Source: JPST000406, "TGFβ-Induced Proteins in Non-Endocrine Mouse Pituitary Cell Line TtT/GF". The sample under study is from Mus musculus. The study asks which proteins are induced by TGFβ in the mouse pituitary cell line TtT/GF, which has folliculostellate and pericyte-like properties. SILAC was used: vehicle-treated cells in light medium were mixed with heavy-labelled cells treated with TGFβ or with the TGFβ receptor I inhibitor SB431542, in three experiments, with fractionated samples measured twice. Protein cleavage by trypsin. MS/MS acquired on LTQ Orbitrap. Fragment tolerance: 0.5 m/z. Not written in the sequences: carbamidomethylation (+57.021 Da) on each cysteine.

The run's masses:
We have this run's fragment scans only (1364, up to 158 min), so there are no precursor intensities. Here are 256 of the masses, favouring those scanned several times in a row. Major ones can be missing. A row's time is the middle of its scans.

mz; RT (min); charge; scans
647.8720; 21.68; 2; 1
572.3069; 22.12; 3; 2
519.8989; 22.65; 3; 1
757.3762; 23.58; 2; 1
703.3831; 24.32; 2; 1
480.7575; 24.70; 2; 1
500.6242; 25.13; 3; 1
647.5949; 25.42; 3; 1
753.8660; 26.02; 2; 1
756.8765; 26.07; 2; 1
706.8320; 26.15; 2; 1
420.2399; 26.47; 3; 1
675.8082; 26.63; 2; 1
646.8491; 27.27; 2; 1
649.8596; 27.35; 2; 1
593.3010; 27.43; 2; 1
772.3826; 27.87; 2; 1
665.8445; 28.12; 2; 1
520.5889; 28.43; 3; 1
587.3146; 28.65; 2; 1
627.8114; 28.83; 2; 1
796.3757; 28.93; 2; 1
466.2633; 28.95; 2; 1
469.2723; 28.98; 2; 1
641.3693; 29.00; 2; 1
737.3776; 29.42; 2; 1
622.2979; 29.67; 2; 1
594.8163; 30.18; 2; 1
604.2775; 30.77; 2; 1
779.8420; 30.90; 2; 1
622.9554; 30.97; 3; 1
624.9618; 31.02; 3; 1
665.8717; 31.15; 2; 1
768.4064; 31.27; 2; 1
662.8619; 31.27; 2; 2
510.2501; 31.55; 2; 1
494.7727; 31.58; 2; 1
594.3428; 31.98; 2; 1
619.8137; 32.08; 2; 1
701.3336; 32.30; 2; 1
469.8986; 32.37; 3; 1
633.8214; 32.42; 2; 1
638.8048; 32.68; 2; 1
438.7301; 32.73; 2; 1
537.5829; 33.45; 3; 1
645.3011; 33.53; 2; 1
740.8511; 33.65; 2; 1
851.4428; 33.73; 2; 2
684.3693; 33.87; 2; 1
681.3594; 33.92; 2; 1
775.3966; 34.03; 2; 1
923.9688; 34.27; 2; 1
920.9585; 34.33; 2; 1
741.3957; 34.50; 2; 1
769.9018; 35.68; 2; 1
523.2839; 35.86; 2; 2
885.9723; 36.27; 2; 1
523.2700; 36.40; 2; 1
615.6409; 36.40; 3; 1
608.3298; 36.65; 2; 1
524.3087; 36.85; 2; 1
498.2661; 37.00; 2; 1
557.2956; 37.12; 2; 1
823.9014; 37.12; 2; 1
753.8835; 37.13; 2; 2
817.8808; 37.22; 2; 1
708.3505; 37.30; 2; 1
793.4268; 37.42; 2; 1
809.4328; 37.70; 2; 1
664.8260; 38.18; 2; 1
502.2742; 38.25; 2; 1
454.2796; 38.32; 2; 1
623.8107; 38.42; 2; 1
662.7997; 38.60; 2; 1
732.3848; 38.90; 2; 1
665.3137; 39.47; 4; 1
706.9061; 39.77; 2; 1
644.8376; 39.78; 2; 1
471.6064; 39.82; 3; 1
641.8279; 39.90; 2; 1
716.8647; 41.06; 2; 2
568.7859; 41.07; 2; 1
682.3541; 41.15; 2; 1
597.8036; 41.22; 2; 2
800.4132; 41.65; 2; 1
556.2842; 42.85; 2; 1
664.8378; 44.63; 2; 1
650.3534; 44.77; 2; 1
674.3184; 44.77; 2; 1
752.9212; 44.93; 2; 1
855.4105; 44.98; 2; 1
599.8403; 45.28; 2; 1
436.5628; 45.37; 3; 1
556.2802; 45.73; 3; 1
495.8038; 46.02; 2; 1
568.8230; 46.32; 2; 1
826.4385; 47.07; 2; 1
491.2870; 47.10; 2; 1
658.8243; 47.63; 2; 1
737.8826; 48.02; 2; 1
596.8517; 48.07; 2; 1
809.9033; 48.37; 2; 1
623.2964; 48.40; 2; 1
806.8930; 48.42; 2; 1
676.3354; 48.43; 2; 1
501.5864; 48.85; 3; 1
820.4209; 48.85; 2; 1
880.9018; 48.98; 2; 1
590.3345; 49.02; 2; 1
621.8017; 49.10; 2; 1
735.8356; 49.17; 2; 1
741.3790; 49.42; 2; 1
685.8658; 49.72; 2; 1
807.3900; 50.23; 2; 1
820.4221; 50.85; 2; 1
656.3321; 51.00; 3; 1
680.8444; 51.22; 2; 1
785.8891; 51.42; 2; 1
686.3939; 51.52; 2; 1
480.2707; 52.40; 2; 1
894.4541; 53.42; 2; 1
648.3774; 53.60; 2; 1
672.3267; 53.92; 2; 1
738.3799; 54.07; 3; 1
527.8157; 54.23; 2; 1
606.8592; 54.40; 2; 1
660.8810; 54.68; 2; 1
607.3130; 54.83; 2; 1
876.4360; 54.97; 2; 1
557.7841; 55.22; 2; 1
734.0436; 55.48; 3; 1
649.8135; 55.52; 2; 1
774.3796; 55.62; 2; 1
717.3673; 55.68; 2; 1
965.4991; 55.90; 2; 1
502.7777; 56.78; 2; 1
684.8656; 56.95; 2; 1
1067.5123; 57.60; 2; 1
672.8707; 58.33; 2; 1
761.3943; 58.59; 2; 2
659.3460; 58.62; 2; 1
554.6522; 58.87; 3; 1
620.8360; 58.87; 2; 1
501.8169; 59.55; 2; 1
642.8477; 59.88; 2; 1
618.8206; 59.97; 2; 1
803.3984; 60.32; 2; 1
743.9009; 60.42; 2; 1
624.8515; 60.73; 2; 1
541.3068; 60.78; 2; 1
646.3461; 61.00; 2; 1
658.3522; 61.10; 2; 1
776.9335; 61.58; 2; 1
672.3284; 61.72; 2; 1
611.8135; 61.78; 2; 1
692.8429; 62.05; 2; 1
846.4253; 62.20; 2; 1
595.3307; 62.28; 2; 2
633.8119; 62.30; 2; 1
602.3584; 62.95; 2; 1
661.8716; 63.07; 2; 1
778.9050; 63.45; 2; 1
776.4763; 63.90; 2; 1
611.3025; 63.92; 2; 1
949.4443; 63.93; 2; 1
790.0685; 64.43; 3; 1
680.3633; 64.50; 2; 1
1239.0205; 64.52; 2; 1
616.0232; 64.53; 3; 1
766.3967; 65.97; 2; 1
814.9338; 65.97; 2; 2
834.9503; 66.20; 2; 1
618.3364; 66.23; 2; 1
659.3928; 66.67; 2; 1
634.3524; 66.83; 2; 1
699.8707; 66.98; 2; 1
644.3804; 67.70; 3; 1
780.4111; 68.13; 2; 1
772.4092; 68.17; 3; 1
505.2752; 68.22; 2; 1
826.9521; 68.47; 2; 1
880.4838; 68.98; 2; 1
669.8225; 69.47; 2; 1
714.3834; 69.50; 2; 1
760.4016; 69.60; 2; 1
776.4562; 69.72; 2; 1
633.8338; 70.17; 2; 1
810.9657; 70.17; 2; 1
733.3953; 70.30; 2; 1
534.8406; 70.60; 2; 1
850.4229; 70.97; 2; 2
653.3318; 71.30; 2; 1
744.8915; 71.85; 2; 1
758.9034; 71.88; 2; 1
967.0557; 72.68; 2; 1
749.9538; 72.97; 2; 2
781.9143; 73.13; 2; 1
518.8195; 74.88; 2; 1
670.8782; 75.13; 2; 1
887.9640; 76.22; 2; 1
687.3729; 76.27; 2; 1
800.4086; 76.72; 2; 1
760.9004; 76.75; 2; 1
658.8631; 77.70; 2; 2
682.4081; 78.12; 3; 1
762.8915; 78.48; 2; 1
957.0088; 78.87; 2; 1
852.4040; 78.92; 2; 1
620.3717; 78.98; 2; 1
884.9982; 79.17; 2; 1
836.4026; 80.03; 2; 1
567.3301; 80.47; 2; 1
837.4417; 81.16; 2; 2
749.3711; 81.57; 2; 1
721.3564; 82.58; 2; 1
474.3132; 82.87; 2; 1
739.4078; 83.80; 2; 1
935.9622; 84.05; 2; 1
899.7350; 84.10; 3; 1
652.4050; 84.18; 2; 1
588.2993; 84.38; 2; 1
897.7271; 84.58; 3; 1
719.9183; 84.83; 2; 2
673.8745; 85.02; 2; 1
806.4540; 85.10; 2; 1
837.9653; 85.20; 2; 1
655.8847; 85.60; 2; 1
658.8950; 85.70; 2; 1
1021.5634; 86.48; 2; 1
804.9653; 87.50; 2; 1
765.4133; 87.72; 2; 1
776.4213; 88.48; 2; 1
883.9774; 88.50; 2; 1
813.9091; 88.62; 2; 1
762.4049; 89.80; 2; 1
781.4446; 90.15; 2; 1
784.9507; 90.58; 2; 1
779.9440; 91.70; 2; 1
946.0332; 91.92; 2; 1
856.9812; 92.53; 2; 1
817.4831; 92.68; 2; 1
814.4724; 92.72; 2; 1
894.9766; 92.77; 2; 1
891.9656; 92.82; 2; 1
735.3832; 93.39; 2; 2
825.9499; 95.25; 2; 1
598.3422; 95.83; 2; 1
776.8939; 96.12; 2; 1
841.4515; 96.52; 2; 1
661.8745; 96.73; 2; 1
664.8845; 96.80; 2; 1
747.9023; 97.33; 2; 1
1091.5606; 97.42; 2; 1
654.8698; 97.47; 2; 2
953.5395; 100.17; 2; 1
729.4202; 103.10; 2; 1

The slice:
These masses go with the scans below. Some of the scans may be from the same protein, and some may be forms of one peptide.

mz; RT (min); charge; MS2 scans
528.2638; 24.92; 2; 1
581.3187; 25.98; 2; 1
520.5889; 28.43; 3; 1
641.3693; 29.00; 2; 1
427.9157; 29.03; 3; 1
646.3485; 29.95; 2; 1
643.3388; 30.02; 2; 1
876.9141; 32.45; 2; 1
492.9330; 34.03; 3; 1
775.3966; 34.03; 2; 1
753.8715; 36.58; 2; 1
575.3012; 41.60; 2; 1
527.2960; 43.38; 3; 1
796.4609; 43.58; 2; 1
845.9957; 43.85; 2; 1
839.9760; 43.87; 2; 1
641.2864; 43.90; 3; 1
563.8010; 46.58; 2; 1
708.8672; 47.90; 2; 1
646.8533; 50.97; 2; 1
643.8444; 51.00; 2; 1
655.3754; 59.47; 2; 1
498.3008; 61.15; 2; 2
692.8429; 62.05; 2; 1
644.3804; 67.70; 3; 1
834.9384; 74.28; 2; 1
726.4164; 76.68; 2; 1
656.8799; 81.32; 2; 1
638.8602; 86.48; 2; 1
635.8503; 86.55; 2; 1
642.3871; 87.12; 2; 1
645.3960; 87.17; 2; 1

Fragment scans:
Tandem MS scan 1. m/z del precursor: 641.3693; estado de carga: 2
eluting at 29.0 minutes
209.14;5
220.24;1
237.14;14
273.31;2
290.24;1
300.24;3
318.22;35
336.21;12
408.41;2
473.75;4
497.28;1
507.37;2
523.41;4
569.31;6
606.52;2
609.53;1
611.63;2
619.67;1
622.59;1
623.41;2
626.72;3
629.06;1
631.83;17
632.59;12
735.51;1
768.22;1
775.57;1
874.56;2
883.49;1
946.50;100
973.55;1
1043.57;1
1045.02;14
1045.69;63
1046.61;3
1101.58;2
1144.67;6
Assigned peaks: y8 946.50, y9 1045.69, b3-H2O 318.22, b2 237.14, b3 336.21, y10 1144.67, a2 209.14, y8^2 473.75, y9^2 523.41, y9 13C 1046.61, b8 874.56, b10 1101.58, y4 507.37
Match: HVVPNEVVVQR(+6)
Chance of being right: 0.99
Could also be: n/a
Protein: Gelsolin (Gsn, P13020)

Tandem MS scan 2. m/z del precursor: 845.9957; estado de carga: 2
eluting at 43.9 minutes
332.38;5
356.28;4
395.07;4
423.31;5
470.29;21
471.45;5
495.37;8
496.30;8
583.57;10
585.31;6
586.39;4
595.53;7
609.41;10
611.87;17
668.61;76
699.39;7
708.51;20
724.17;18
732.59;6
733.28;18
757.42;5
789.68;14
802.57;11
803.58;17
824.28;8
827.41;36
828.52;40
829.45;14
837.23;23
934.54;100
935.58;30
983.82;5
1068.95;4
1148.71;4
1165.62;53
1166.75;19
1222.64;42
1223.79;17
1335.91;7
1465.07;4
Assigned peaks: y8 934.54, y12^2 668.61, y10 1165.62, y11 1222.64, y8 13C 935.58, y6 708.51, y10 13C 1166.75, y13^2 733.28, y13-H2O^2 724.17, y11 13C 1223.79, y11^2 611.87, y14^2 789.68, y5 609.41, y10^2 583.57, a6 595.53, y12 1335.91, b7 757.42, b9 983.82, b3 356.28, y10-NH3 1148.71
Match: LLELGPK(+6)PEVAQQTR(+6)
Chance of being right: 0.99
Could also be: n/a
Protein: Coatomer subunit alpha (Copa, Q8CIE6)

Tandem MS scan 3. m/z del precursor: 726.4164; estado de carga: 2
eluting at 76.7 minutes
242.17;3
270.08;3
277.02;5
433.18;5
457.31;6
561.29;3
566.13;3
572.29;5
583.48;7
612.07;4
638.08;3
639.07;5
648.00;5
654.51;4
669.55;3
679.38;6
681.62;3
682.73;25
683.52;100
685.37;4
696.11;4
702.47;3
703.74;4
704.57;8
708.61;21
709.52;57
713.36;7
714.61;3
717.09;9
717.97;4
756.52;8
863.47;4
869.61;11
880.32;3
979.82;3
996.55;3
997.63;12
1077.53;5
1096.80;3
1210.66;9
Assigned peaks: y8 997.63, y7 869.61, precursor-H2O^2 717.09, y10 1210.66, y6 756.52, b5 583.48, b6-NH3 679.38, y3 457.31, y4 572.29, b8-NH3 863.47, y5 685.37, b5-NH3 566.13, y9 1096.80, b2 242.17
Match: LQNVQIALDYLR(+6)
Chance of being right: 0.99
Could also be: n/a
Protein: Plectin (Plec, Q9QXS1)

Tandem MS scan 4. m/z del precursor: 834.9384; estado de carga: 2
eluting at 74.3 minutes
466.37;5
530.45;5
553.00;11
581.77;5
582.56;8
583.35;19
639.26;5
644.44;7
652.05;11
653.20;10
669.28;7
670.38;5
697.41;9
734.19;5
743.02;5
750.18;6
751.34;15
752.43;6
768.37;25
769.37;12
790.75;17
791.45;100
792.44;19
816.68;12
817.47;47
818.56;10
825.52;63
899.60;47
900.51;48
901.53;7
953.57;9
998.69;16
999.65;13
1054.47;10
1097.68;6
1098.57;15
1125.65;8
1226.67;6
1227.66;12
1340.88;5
Assigned peaks: precursor-H2O^2 825.52, y7 768.37, y7-NH3 751.34, y7 13C 769.37, y10 1054.47, y9 953.57, y6 697.41, y11 1125.65, y7-NH3 13C 752.43, y14^2 743.02, y4 466.37
Match: LALDMATNAACASLLK(+6)
Chance of being right: 0.90
Could also be: n/a
Protein: Osteoclast-stimulating factor 1 (Ostf1, Q62422)

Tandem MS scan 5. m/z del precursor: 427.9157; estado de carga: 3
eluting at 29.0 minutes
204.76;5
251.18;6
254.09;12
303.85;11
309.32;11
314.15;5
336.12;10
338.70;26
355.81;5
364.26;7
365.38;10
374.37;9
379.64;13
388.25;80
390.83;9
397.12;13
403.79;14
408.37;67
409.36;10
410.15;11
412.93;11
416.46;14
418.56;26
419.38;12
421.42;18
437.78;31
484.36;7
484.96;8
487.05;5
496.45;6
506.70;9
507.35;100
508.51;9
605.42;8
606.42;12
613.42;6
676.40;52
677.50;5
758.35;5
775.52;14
Assigned peaks: y4 507.35, b7^2 388.25, y3 408.37, b6 676.40, b8^2 437.78, b6^2 338.70, b7 775.52, y5 606.42, y2 309.32, y5^2 303.85, b3 336.12, y3 13C 409.36, y4 13C 508.51, b7-NH3 758.35, y3^2 204.76, b6 13C 677.50
Match: HVVPNEVVVQR(+6)
Chance of being right: 0.99
Could also be: n/a
Protein: Gelsolin (Gsn, P13020)

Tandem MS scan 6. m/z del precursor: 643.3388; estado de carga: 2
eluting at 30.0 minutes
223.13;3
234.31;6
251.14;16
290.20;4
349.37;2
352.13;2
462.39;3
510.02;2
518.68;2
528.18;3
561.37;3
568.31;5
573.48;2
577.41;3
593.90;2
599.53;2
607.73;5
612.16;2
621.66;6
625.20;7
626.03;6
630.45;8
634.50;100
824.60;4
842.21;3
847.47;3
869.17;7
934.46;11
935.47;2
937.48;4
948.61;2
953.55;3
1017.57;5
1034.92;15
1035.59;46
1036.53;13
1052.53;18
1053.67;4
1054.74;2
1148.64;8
Assigned peaks: precursor-H2O^2 634.50, y10 1035.59, b10 1052.53, b2 251.14, y10 13C 1036.53, y9 934.46, y6-H2O 630.45, y11 1148.64, y2 234.31, y10-H2O 1017.57, b9 937.48, b10 13C 1053.67, y8 847.47, a2 223.13, y5 561.37, y4 462.39, y9 13C 935.47, b3 352.13
Match: HLTSAQSVLDSK
Chance of being right: 0.99
Could also be: n/a
Protein: 3-beta-hydroxysteroid-Delta(8),Delta(7)-isomerase (Ebp, P70245)

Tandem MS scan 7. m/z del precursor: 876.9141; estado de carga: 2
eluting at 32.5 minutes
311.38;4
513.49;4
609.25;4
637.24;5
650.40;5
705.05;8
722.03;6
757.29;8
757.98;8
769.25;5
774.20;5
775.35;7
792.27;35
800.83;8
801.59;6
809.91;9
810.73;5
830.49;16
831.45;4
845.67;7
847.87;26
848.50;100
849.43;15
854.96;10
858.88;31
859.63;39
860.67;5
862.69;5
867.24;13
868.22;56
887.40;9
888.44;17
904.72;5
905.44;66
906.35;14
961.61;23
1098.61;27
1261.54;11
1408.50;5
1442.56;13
Assigned peaks: y8 848.50, b7 905.44, precursor-H2O^2 868.22, b6 792.27, y10 1098.61, y9 961.61, b7-NH3 888.44, y8-H2O 830.49, y8 13C 849.43, b7 13C 906.35, b12 1442.56, y11 1261.54, b7-H2O 887.40, b13^2 757.29, b14^2 800.83, y12^2 705.05, b6-NH3 775.35, b12^2 722.03, b5-H2O 637.24, b6-H2O 774.20, y13^2 769.25, y6 650.40, y5 513.49, y3 311.38
Match: NTEFYHIPTHSDASK(+6)
Chance of being right: 0.99
Could also be: n/a
Protein: PDZ and LIM domain protein 5 (Pdlim5, Q8CI51)

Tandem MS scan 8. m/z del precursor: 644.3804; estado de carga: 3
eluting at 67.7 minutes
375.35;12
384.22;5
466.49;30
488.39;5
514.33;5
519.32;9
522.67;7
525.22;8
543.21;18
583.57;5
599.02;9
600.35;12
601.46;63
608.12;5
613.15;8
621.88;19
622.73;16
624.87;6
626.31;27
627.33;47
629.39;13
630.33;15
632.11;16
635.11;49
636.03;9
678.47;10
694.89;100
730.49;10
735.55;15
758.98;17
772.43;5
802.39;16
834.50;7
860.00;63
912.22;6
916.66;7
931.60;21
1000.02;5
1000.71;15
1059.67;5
Assigned peaks: y13^2 694.89, y17^2 860.00, b13^2 627.33, y9^2 466.49, y9 931.60, b6 543.21, y15^2 758.98, y16^2 802.39, b10 1000.71, y7 735.55, y6 678.47, y14^2 730.49, b12^2 599.02, y18^2 916.66, y8 834.50
Match: VLDSGAPIK(+6)IPVGPETLGR(+6)
Chance of being right: 0.99
Could also be: n/a
Protein: ATP synthase F(1) complex catalytic subunit beta, mitochondrial (Atp5f1b, P56480)

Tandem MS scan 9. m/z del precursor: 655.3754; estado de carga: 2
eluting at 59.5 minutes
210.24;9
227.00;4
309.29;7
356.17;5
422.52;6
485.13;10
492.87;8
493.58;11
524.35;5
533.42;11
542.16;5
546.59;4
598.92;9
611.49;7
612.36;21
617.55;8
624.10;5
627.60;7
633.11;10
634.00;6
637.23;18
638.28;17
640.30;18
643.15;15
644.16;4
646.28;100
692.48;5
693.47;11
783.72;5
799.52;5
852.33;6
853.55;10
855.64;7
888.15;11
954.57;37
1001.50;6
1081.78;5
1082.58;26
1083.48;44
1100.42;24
Assigned peaks: precursor-H2O^2 646.28, y10 1083.48, y9 954.57, b10-H2O 1082.58, b10 1100.42, y7 693.47, y10-H2O^2 533.42, y5 493.58, y8 853.55, y2 210.24, y11^2 598.92, b5 617.55, y3 309.29, y4 422.52, b9 1001.50, b7-H2O 799.52, b3 356.17
Match: LLETCSIALVGK(+6)
Chance of being right: 0.99
Could also be: n/a
Protein: CTP synthase 1 (Ctps1, P70698)

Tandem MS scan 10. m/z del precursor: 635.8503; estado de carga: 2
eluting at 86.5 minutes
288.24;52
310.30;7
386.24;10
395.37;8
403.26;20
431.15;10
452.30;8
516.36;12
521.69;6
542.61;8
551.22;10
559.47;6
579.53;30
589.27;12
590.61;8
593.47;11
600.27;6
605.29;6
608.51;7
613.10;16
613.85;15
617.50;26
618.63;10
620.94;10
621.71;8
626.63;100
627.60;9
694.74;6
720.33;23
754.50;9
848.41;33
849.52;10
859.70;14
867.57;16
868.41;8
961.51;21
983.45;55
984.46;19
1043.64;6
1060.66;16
Assigned peaks: precursor-H2O^2 626.63, b8 983.45, y2 288.24, y6 848.41, y9^2 579.53, y5 720.33, y7 961.51, y3 403.26, b8 13C 984.46, y8 1060.66, y4 589.27, b5 551.22, y3-NH3 386.24, y6 13C 849.52, a4 395.37, b3 310.30, y8-H2O^2 521.69, y8-NH3 1043.64
Match: LPVIQMWDLR
Chance of being right: 0.99
Could also be: n/a
Protein: Protein transport protein Sec31A (Sec31a, Q3UPL0)

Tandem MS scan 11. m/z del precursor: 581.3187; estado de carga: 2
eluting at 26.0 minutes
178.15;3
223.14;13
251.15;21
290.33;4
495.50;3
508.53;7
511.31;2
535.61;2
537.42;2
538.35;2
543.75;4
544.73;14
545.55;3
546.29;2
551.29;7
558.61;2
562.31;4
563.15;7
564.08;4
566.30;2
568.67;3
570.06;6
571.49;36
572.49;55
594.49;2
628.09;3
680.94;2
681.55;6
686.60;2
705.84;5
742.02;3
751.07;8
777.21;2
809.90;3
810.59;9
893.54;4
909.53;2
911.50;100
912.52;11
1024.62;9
Assigned peaks: y8 911.50, precursor-H2O^2 572.49, b2 251.15, a2 223.14, y8 13C 912.52, y9 1024.62, y7 810.59, y6 681.55, y8-H2O 893.54, y4 495.50, y5 594.49
Match: HITESVNSIR(+6)
Chance of being right: 0.99
Could also be: n/a
Protein: 1-phosphatidylinositol 4,5-bisphosphate phosphodiesterase beta-3 (Plcb3, P51432)

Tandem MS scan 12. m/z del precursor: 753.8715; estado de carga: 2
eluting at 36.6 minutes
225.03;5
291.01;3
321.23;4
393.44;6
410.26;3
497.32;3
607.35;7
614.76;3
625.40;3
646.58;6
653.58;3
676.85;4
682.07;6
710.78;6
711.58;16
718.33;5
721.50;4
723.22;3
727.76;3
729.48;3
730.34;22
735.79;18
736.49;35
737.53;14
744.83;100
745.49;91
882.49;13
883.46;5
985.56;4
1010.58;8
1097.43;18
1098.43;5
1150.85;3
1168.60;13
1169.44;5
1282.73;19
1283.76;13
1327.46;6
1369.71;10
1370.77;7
Assigned peaks: precursor-H2O^2 744.83, y11 1282.73, b10-NH3 or y9 1097.43, y11 13C 1283.76, y10 1168.60, y7 882.49, y12 1369.71, y8 1010.58, y12 13C 1370.77, b6-H2O 607.35, y3 393.44, y10 13C 1169.44, b2 225.03, y7 13C 883.46, b3-H2O 321.23, b9 985.56, b5 497.32, b6 625.40, b4 410.26
Match: HSNASQSLCEIVR(+6)
Chance of being right: 0.99
Could also be: n/a
Protein: Serine/threonine-protein phosphatase 6 regulatory subunit 3 (Ppp6r3, Q922D4)

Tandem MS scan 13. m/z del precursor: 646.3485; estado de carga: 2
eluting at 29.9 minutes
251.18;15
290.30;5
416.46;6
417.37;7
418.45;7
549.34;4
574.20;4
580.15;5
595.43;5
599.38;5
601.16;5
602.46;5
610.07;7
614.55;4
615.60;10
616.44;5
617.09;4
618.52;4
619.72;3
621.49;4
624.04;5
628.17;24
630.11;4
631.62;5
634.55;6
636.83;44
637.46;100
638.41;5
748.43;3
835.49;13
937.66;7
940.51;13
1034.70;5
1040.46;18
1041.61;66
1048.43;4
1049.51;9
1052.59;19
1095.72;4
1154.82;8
Compared with scan 6, this peptide measures about 6.02 Da heavier. Recurring here: that scan's b2, b9 and b10. Moved by the same mass: that scan's y9 to 940.51, y10 to 1041.61, y11 to 1154.82.
Assigned peaks: precursor-H2O^2 637.46, y10 1041.61, b10 1052.59, b2 251.18, y8-H2O 835.49, y9 940.51, y11 1154.82, b9 937.66, b10-H2O 1034.70, b6 638.41, b6-NH3 621.49, y5-H2O 549.34
Match: HLTSAQSVLDSK(+6)
Chance of being right: 0.99
Could also be: n/a
Protein: 3-beta-hydroxysteroid-Delta(8),Delta(7)-isomerase (Ebp, P70245)

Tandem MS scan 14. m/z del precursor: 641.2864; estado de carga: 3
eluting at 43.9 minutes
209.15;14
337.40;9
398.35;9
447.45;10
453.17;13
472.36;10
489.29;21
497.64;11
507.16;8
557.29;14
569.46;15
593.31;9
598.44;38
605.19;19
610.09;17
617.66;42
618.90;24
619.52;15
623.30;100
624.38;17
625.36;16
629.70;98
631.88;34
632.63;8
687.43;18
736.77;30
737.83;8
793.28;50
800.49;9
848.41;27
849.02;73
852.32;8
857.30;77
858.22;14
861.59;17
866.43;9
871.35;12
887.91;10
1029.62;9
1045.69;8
Assigned peaks: y13^2 857.30, y12^2 793.28, y14^3 617.66, y11^2 736.77, b8-H2O or y13-H2O^2 848.41, y10^2 687.43, b2 209.15, y8^2 557.29, b14^2 871.35, y6^2 447.45, y4 593.31, b8 866.43, b9 1029.62
Match: AHQLVMEGYNWCHDR(+6)
Chance of being right: 0.99
Could also be: n/a
Protein: Serine/threonine-protein phosphatase 2A catalytic subunit alpha isoform (Ppp2ca, P63330) (or a close relative)

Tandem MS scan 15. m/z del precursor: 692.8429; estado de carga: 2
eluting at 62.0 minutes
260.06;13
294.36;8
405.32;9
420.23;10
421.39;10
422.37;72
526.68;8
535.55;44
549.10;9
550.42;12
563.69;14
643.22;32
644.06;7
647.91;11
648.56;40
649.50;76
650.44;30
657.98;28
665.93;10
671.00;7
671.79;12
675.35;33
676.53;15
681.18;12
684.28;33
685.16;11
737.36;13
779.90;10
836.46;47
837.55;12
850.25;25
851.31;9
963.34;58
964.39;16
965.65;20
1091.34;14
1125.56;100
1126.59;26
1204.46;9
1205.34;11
Assigned peaks: y9 1125.56, y3 422.37, b8 963.34, y7 836.46, y4 535.55, y5 648.56, precursor-H2O^2 684.28, y10^2 643.22, y9 13C 1126.59, b7 850.25, y8 965.65, b8 13C 964.39, b9 1091.34, b6 737.36, b2 260.06, y7 13C 837.55, b3 420.23, b4 549.10, b7 13C 851.31, y3-NH3 405.32, b10 1204.46, y2 294.36
Match: VCCEGMLIQLR(+6)
Chance of being right: 0.99
Could also be: n/a
Protein: PAT complex subunit CCDC47 (Ccdc47, Q9D024)

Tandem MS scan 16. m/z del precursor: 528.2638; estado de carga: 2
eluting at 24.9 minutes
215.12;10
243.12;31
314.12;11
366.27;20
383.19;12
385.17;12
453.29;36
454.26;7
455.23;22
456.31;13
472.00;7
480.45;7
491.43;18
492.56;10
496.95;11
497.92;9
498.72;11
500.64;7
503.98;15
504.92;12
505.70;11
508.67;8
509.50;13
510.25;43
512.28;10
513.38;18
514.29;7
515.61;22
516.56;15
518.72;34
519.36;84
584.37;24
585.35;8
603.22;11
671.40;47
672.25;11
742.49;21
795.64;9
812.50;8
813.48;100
Assigned peaks: y9 813.48, precursor-H2O^2 519.36, y7 671.40, y5 453.29, b2 243.12, y6 584.37, y8 742.49, y4 366.27, b4 385.17, b6 603.22, y7 13C 672.25, b3 314.12, a2 215.12, y10^2 472.00
Match: IEAASMSGAGR(+6)
Chance of being right: 0.99
Could also be: n/a
Protein: Prolow-density lipoprotein receptor-related protein 1 (Lrp1, Q91ZX7)

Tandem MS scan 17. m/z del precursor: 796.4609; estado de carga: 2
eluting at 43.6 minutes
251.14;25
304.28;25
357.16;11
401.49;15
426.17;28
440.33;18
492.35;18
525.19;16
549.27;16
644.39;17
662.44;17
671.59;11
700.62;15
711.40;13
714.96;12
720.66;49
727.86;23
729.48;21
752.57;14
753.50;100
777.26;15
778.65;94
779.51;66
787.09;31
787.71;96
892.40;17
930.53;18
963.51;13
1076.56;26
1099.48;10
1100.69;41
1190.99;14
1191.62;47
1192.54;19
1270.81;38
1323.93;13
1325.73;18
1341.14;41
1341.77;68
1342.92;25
Assigned peaks: precursor-H2O^2 787.71, y13 1341.77, b14^2 720.66, b12 1191.62, y10 1100.69, y12 1270.81, b11 1076.56, y13 13C 1342.92, b3-H2O 304.28, b2 251.14, y14^2 727.86, b12 13C 1192.54, b5 492.35, y8 930.53, b13 1325.73, b9 892.40, b7-H2O 644.39, b7 662.44, b6 549.27, y6 700.62, b10 963.51, y13^2 671.59
Match: HLAGLGLTEAIDK(+6)NK(+6)
Chance of being right: 0.99
Could also be: n/a
Protein: Serpin H1 (Serpinh1, P19324)

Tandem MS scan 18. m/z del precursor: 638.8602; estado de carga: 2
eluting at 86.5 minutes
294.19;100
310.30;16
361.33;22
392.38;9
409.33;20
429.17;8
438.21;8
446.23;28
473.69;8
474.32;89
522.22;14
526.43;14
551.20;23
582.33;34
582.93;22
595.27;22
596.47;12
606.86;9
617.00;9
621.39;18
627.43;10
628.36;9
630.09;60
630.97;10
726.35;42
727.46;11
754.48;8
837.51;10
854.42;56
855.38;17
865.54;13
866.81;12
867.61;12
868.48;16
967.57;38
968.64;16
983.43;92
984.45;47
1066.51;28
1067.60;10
Compared with scan 10, this peptide measures about 6.02 Da heavier. Shared peaks include that scan's b3, b5 and b8. Shifted by that mass: that scan's y2 to 294.19, y3 to 409.33, y4 to 595.27, y5 to 726.35, y6 to 854.42.
Assigned peaks: y2 294.19, b8 983.43, precursor-H2O^2 630.09, y6 854.42, b8 13C 984.45, y5 726.35, y7 967.57, y9^2 582.33, y8 1066.51, b5 551.20, y4 595.27, y3 409.33, y6 13C 855.38, y7 13C 968.64, b3 310.30, b7 868.48, y4 13C 596.47, y5 13C 727.46, y8 13C 1067.60
Match: LPVIQMWDLR(+6)
Chance of being right: 0.99
Could also be: n/a
Protein: Protein transport protein Sec31A (Sec31a, Q3UPL0)

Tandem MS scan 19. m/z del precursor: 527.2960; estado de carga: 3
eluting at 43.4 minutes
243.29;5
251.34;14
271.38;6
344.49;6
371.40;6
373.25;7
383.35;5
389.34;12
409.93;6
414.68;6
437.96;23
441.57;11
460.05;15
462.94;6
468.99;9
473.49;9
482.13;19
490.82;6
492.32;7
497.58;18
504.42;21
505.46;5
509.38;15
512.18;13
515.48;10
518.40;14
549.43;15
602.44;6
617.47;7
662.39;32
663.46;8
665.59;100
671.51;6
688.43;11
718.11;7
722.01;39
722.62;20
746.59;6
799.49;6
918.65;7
Against scan 17, the neutral mass is about 12.04 Da lighter. The peaks in common include scan 17's b2, b5, b6 and b7. Shifted by that mass, divided by the ion's charge: scan 17's y6 to 688.43, y8 to 918.65, y13^2 to 665.59, y14^2 to 722.01.
Assigned peaks: y13^2 665.59, y14^2 722.01, b7 662.39, b9-H2O^2 437.96, y4 504.42, y8^2 460.05, b6 549.43, b2 251.34, y3 389.34, y6 688.43, b10-H2O^2 473.49, b7 13C 663.46, y5 617.47, y8 918.65, b5 492.32, y7-H2O 799.49, y3-H2O 371.40, y6-NH3 671.51, y4 13C 505.46, y2-H2O 243.29
Match: HLAGLGLTEAIDKNK
Chance of being right: 0.99
Could also be: n/a
Protein: Serpin H1 (Serpinh1, P19324)

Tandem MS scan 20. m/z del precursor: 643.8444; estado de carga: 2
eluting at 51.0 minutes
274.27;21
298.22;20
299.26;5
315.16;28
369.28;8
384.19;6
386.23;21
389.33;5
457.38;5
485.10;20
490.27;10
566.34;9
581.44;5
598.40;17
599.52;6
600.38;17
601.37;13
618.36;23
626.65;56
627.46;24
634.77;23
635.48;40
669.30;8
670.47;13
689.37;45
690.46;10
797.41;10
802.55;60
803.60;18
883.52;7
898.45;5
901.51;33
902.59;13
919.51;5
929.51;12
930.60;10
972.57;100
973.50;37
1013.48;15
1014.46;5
Assigned peaks: y9 972.57, y7 802.55, y6 689.37, y9 13C 973.50, y8 901.51, b2 315.16, y5 618.36, precursor-H2O^2 634.77, b3 386.23, y2 274.27, b2-NH3 298.22, y7 13C 803.60, b5 598.40, y5-H2O 600.38, b9 1013.48, y8 13C 902.59, y6 13C 690.46, y4 490.27, b7 797.41, b3-NH3 369.28, b6 669.30, y8-H2O 883.52, b5 13C 599.52, b9 13C 1014.46, a4 457.38, y3 389.33, b8 898.45, b5-NH3 581.44
Match: WQAVLAQTDVR
Chance of being right: 0.99
Could also be: n/a
Protein: Plectin (Plec, Q9QXS1)

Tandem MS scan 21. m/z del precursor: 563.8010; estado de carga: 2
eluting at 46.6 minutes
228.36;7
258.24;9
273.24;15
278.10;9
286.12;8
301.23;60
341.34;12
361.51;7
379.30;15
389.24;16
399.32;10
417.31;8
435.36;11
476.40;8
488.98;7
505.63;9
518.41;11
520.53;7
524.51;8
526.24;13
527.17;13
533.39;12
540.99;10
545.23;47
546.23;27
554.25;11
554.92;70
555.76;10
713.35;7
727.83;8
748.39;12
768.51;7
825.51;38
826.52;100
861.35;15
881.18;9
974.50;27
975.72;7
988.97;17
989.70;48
Assigned peaks: y7 826.52, precursor-H2O^2 554.92, b2 301.23, y8 989.70, b8 974.50, a2 273.24, b7 861.35, y3 379.30, b6 748.39
Match: HYGFNEILK(+6)
Chance of being right: 0.99
Could also be: n/a
Protein: TBC1 domain family member 15 (Tbc1d15, Q9CXF4)

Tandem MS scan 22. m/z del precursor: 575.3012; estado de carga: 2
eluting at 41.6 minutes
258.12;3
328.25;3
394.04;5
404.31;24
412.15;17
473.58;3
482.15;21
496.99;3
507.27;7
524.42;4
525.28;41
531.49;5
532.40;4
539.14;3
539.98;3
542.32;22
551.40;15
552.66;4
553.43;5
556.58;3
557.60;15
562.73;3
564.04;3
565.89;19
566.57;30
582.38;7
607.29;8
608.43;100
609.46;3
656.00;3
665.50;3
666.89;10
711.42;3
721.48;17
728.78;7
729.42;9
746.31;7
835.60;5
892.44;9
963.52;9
Assigned peaks: y6 608.43, b6-NH3 525.28, precursor-H2O^2 566.57, y4 404.31, b6 542.32, b5-NH3 412.15, y7 721.48, y5 551.40, b8-NH3 729.42, y10 963.52, y9 892.44, b7-NH3 582.38, b8 746.31, y8 835.60, b6-H2O 524.42, y6 13C 609.46, b3 258.12
Match: GEAGNIGFPGPK(+6)
Chance of being right: 0.99
Could also be: n/a
Protein: Collagen alpha-2(I) chain (Col1a2, Q01149)

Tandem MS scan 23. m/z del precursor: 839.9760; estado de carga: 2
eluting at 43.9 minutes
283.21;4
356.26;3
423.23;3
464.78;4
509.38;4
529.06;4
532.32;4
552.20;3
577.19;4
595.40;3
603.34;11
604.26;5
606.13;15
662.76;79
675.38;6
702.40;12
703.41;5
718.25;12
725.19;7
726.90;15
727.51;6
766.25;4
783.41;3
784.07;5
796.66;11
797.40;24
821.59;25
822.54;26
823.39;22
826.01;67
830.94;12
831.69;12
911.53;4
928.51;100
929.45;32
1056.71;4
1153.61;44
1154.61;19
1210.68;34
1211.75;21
Compared with scan 2, the neutral mass is about 12.04 Da lighter. Shared peaks include that scan's b3. Shifted by that mass, divided by the ion's charge: scan 2's y10 to 1153.61, y11 to 1210.68, y11^2 to 606.13, y12^2 to 662.76, y13^2 to 726.90.
Assigned peaks: y8 928.51, y12^2 662.76, y10 1153.61, y11 1210.68, y8 13C 929.45, y11 13C 1211.75, y10 13C 1154.61, y11^2 606.13, y13^2 726.90, precursor-H2O^2 830.94, y6 702.40, y5 603.34, y6 13C 703.41, y5 13C 604.26, y8-NH3 911.53, y4 532.32, y9 1056.71, y8^2 464.78, y9^2 529.06, b3 356.26, a6 595.40, y14^2 783.41
Match: LLELGPKPEVAQQTR
Chance of being right: 0.99
Could also be: n/a
Protein: Coatomer subunit alpha (Copa, Q8CIE6)

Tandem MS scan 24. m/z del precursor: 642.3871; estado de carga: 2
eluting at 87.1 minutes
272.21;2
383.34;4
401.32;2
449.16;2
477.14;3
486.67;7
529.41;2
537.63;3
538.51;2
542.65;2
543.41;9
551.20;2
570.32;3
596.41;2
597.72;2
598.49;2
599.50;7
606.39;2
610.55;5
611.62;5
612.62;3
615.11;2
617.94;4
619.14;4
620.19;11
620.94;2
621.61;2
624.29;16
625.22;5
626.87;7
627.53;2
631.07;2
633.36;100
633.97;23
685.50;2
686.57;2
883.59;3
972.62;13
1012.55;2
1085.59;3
Assigned peaks: precursor-H2O^2 633.36, y8 972.62, y9^2 543.41, y3-H2O 383.34, y9 1085.59, b8 883.59, b9 1012.55, y5 627.53, y2 272.21, y3 401.32
Match: VVLPTFILEPR
Chance of being right: 0.95
Could also be: n/a
Protein: Oxysterol-binding protein-related protein 8 (Osbpl8, B9EJ86)

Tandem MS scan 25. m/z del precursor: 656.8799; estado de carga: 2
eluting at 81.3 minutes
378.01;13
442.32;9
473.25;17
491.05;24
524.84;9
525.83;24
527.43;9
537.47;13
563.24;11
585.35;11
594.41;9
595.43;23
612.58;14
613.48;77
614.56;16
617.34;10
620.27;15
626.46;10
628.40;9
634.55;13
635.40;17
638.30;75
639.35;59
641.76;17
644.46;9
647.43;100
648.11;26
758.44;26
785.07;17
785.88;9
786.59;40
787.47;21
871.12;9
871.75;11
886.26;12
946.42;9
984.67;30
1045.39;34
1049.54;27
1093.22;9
Assigned peaks: precursor-H2O^2 647.43, b10 1045.39, y8 984.67, y6 758.44, y5 595.43, b6-H2O 537.47, y7 871.75, b9 946.42, b5 442.32
Match: ATGVLLYDLVSR(+6)
Chance of being right: 0.99
Could also be: n/a
Protein: Glutamine--tRNA ligase (Qars1, Q8BML9)

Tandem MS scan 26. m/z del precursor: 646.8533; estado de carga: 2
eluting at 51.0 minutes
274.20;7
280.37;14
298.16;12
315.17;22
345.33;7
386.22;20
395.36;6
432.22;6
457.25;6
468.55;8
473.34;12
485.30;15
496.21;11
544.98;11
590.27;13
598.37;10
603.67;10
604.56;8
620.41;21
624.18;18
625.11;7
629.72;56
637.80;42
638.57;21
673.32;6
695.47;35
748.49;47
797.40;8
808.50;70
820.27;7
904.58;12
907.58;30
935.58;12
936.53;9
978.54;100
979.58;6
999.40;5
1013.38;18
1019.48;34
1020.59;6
Against scan 20, the neutral mass is about 6.02 Da heavier. Recurring here: that scan's b2, b3, b5 and b7. Moved by the same mass: scan 20's y2 to 280.37, y3 to 395.36, y4 to 496.21, y6 to 695.47, y7 to 808.50.
Assigned peaks: y9 978.54, y7 808.50, precursor-H2O^2 637.80, y6 695.47, y8 907.58, b2 315.17, b3 386.22, b4 485.30, y2 280.37, b2-NH3 298.16, y4 496.21, y10-H2O^2 544.98, b5 598.37, b7 797.40, y9 13C 979.58, y3 395.36, a4 457.25
Match: WQAVLAQTDVR(+6)
Chance of being right: 0.99
Could also be: n/a
Protein: Plectin (Plec, Q9QXS1)

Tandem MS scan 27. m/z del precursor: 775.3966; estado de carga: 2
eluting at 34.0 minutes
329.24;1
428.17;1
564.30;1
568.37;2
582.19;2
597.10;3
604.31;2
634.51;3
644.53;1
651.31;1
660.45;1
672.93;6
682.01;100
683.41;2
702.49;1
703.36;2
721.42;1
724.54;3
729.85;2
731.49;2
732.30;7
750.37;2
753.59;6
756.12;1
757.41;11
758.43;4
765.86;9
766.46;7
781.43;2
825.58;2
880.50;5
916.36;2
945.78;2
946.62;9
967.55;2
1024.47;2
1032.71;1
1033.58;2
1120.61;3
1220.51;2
Assigned peaks: y9 946.62, precursor-H2O^2 766.46, y11 1120.61, y6 634.51, y10 1033.58
Match: AISSASSPQSPGDALR(+6)
Chance of being right: 0.90
Could also be: n/a
Protein: Zinc finger RNA-binding protein (Zfr, O88532)

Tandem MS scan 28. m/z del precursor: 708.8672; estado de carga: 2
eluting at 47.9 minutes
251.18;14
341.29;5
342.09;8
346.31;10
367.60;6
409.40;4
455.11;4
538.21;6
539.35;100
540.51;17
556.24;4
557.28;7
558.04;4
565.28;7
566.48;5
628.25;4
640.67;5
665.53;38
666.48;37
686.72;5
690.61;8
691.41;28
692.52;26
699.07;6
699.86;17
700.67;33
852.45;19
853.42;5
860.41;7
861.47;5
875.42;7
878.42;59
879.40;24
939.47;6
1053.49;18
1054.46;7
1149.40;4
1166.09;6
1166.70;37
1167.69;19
Assigned peaks: y4 539.35, b8 878.42, y10 1166.70, precursor-NH3^2 700.67, b8 13C 879.40, y10 13C 1167.69, y7 852.45, y9 1053.49, y4 13C 540.51, precursor-H2O^2 699.86, b2 251.18, b3-H2O 346.31, b5 565.28, b8-H2O 860.41, y9 13C 1054.46, y8 939.47, y7 13C 853.42
Match: HLLNSPTDPFNR(+6)
Chance of being right: 0.99
Could also be: n/a
Protein: Ubiquitin conjugation factor E4 B (Ube4b, Q9ES00)

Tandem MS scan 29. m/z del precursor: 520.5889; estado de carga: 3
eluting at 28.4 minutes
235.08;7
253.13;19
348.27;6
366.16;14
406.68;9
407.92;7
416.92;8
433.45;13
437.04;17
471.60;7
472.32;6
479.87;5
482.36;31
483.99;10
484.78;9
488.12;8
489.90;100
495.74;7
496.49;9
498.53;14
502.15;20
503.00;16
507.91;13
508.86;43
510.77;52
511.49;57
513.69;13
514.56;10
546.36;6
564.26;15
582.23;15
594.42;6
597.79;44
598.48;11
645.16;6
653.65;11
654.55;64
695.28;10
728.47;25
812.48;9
Assigned peaks: y9^2 489.90, y12^2 654.55, y5 511.49, y11^2 597.79, y13^3 482.36, y7 728.47, b2 253.13, b5-H2O 564.26, b5 582.23, b3 366.16, y8^2 433.45, b6 or b13-H2O^2 695.28, b7^2 416.92, b2-H2O 235.08
Match: DHISEIHGCISTGK(+6)
Chance of being right: 0.90
Could also be: n/a
Protein: Serine/threonine-protein kinase RIO1 (Riok1, Q922Q2)

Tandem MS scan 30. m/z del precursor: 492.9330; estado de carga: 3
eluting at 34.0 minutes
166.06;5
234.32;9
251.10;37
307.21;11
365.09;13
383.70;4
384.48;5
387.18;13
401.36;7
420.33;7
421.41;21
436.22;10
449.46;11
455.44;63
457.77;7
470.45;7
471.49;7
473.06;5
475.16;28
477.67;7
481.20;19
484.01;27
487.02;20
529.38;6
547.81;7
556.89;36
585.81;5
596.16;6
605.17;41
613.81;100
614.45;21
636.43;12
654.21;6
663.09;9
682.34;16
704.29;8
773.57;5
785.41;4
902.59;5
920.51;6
Assigned peaks: y11^2 613.81, y12^3 455.44, b2 251.10, y10^2 556.89, b7^2 421.41, precursor-H2O^3 487.02, y12^2 682.34, y7^2 387.18, b3 365.09, y6 636.43, y3 307.21, b12^2 663.09, b6 704.29, y4 420.33, y10-H2O^2 547.81, b9^2 529.38, y8 902.59, y7 773.57, b10^2 585.81
Match: IHNPLEHSELPGK(+6)
Chance of being right: 0.99
Could also be: n/a
Protein: Leucine zipper protein 1 (Luzp1, Q8R4U7)

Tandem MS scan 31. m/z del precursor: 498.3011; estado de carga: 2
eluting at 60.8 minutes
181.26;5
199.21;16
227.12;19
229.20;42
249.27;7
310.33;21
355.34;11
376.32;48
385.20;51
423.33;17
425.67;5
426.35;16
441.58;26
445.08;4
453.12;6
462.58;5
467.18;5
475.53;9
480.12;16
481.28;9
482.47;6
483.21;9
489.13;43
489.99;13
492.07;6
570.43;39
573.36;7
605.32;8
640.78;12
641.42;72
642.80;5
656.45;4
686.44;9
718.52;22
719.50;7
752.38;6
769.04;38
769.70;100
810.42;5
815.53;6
Assigned peaks: y6 769.70, y5 641.42, y6^2 385.20, precursor-H2O^2 489.13, y4 570.43, y2 310.33, b2 227.12, y3 423.33, a2 199.21, b4 426.35, b3 355.34, b6 686.44, b5 573.36, b7 815.53, y6-NH3 752.38, y1 181.26
Match: LLQAFLER(+6)
Chance of being right: 0.99
Could also be: n/a
Protein: Exportin-2 (Cse1l, Q9ERK4)

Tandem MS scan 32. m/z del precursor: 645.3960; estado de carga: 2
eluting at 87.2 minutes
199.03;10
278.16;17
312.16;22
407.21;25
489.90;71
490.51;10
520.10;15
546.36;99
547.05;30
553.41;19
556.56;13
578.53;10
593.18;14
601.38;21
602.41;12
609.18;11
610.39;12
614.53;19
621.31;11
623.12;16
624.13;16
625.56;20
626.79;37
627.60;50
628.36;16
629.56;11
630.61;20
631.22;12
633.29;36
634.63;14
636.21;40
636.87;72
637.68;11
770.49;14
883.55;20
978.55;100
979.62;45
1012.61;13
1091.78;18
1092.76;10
Relative to scan 24, this peptide measures about 6.02 Da heavier. The peaks in common include scan 24's b8 and b9. Shifted by that mass: that scan's y2 to 278.16, y3 to 407.21, y5 to 633.29, y8 to 978.55, y9 to 1091.78.
Assigned peaks: y8 978.55, y9^2 546.36, y8^2 489.90, y8 13C 979.62, precursor-H2O^2 636.21, y5 633.29, y3 407.21, b3 312.16, b8 883.55, y9 1091.78, y2 278.16, b7 770.49, b9 1012.61, b2 199.03, y9 13C 1092.76
Match: VVLPTFILEPR(+6)
Chance of being right: 0.99
Could also be: n/a
Protein: Oxysterol-binding protein-related protein 8 (Osbpl8, B9EJ86)

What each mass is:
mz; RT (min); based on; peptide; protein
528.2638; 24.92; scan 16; IEAASMSGAGR(+6); Lrp1
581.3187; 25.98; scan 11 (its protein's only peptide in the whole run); HITESVNSIR(+6); Plcb3 (rests on one peptide)
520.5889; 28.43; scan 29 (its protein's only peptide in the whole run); DHISEIHGCISTGK(+6); Riok1 (rests on one peptide)
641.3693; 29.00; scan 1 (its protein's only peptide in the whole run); HVVPNEVVVQR(+6); Gsn (rests on one peptide)
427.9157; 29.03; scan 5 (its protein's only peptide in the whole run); HVVPNEVVVQR(+6); Gsn (rests on one peptide)
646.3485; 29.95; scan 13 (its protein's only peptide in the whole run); HLTSAQSVLDSK(+6); Ebp (rests on one peptide)
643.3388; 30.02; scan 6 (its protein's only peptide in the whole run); HLTSAQSVLDSK; Ebp (rests on one peptide)
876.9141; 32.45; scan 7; NTEFYHIPTHSDASK(+6); Pdlim5
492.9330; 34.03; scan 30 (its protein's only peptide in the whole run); IHNPLEHSELPGK(+6); Luzp1 (rests on one peptide)
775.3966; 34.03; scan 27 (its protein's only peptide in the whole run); AISSASSPQSPGDALR(+6); Zfr (rests on one peptide)
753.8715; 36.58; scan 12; HSNASQSLCEIVR(+6); Ppp6r3
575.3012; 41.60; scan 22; GEAGNIGFPGPK(+6); Col1a2
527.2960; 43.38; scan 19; HLAGLGLTEAIDKNK; Serpinh1
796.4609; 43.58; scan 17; HLAGLGLTEAIDK(+6)NK(+6); Serpinh1
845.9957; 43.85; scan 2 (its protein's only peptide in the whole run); LLELGPK(+6)PEVAQQTR(+6); Copa (rests on one peptide)
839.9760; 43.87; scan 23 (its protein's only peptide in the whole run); LLELGPKPEVAQQTR; Copa (rests on one peptide)
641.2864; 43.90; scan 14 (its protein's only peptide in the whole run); AHQLVMEGYNWCHDR(+6); Ppp2ca (or a close relative) (rests on one peptide)
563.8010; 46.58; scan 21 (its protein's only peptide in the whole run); HYGFNEILK(+6); Tbc1d15 (rests on one peptide)
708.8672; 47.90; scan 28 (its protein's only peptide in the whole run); HLLNSPTDPFNR(+6); Ube4b (rests on one peptide)
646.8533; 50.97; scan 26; WQAVLAQTDVR(+6); Plec
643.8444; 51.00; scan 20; WQAVLAQTDVR; Plec
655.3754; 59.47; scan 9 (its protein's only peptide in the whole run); LLETCSIALVGK(+6); Ctps1 (rests on one peptide)
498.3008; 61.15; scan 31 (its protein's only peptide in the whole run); LLQAFLER(+6); Cse1l (rests on one peptide)
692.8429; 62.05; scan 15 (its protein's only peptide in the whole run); VCCEGMLIQLR(+6); Ccdc47 (rests on one peptide)
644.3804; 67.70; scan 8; VLDSGAPIK(+6)IPVGPETLGR(+6); Atp5f1b
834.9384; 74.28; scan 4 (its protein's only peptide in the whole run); LALDMATNAACASLLK(+6); Ostf1 (rests on one peptide)
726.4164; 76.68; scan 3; LQNVQIALDYLR(+6); Plec
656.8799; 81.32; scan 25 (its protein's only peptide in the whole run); ATGVLLYDLVSR(+6); Qars1 (rests on one peptide)
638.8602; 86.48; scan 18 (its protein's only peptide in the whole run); LPVIQMWDLR(+6); Sec31a (rests on one peptide)
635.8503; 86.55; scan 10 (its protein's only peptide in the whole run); LPVIQMWDLR; Sec31a (rests on one peptide)
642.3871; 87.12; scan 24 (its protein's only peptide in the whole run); VVLPTFILEPR; Osbpl8 (rests on one peptide)
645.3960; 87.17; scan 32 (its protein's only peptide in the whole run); VVLPTFILEPR(+6); Osbpl8 (rests on one peptide)

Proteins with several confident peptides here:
- Scans 3, 20 and 26: 2 peptides of Plectin (Plec, Q9QXS1). These scans cover residues 248-259 and 1333-1343 of its 4691 residues.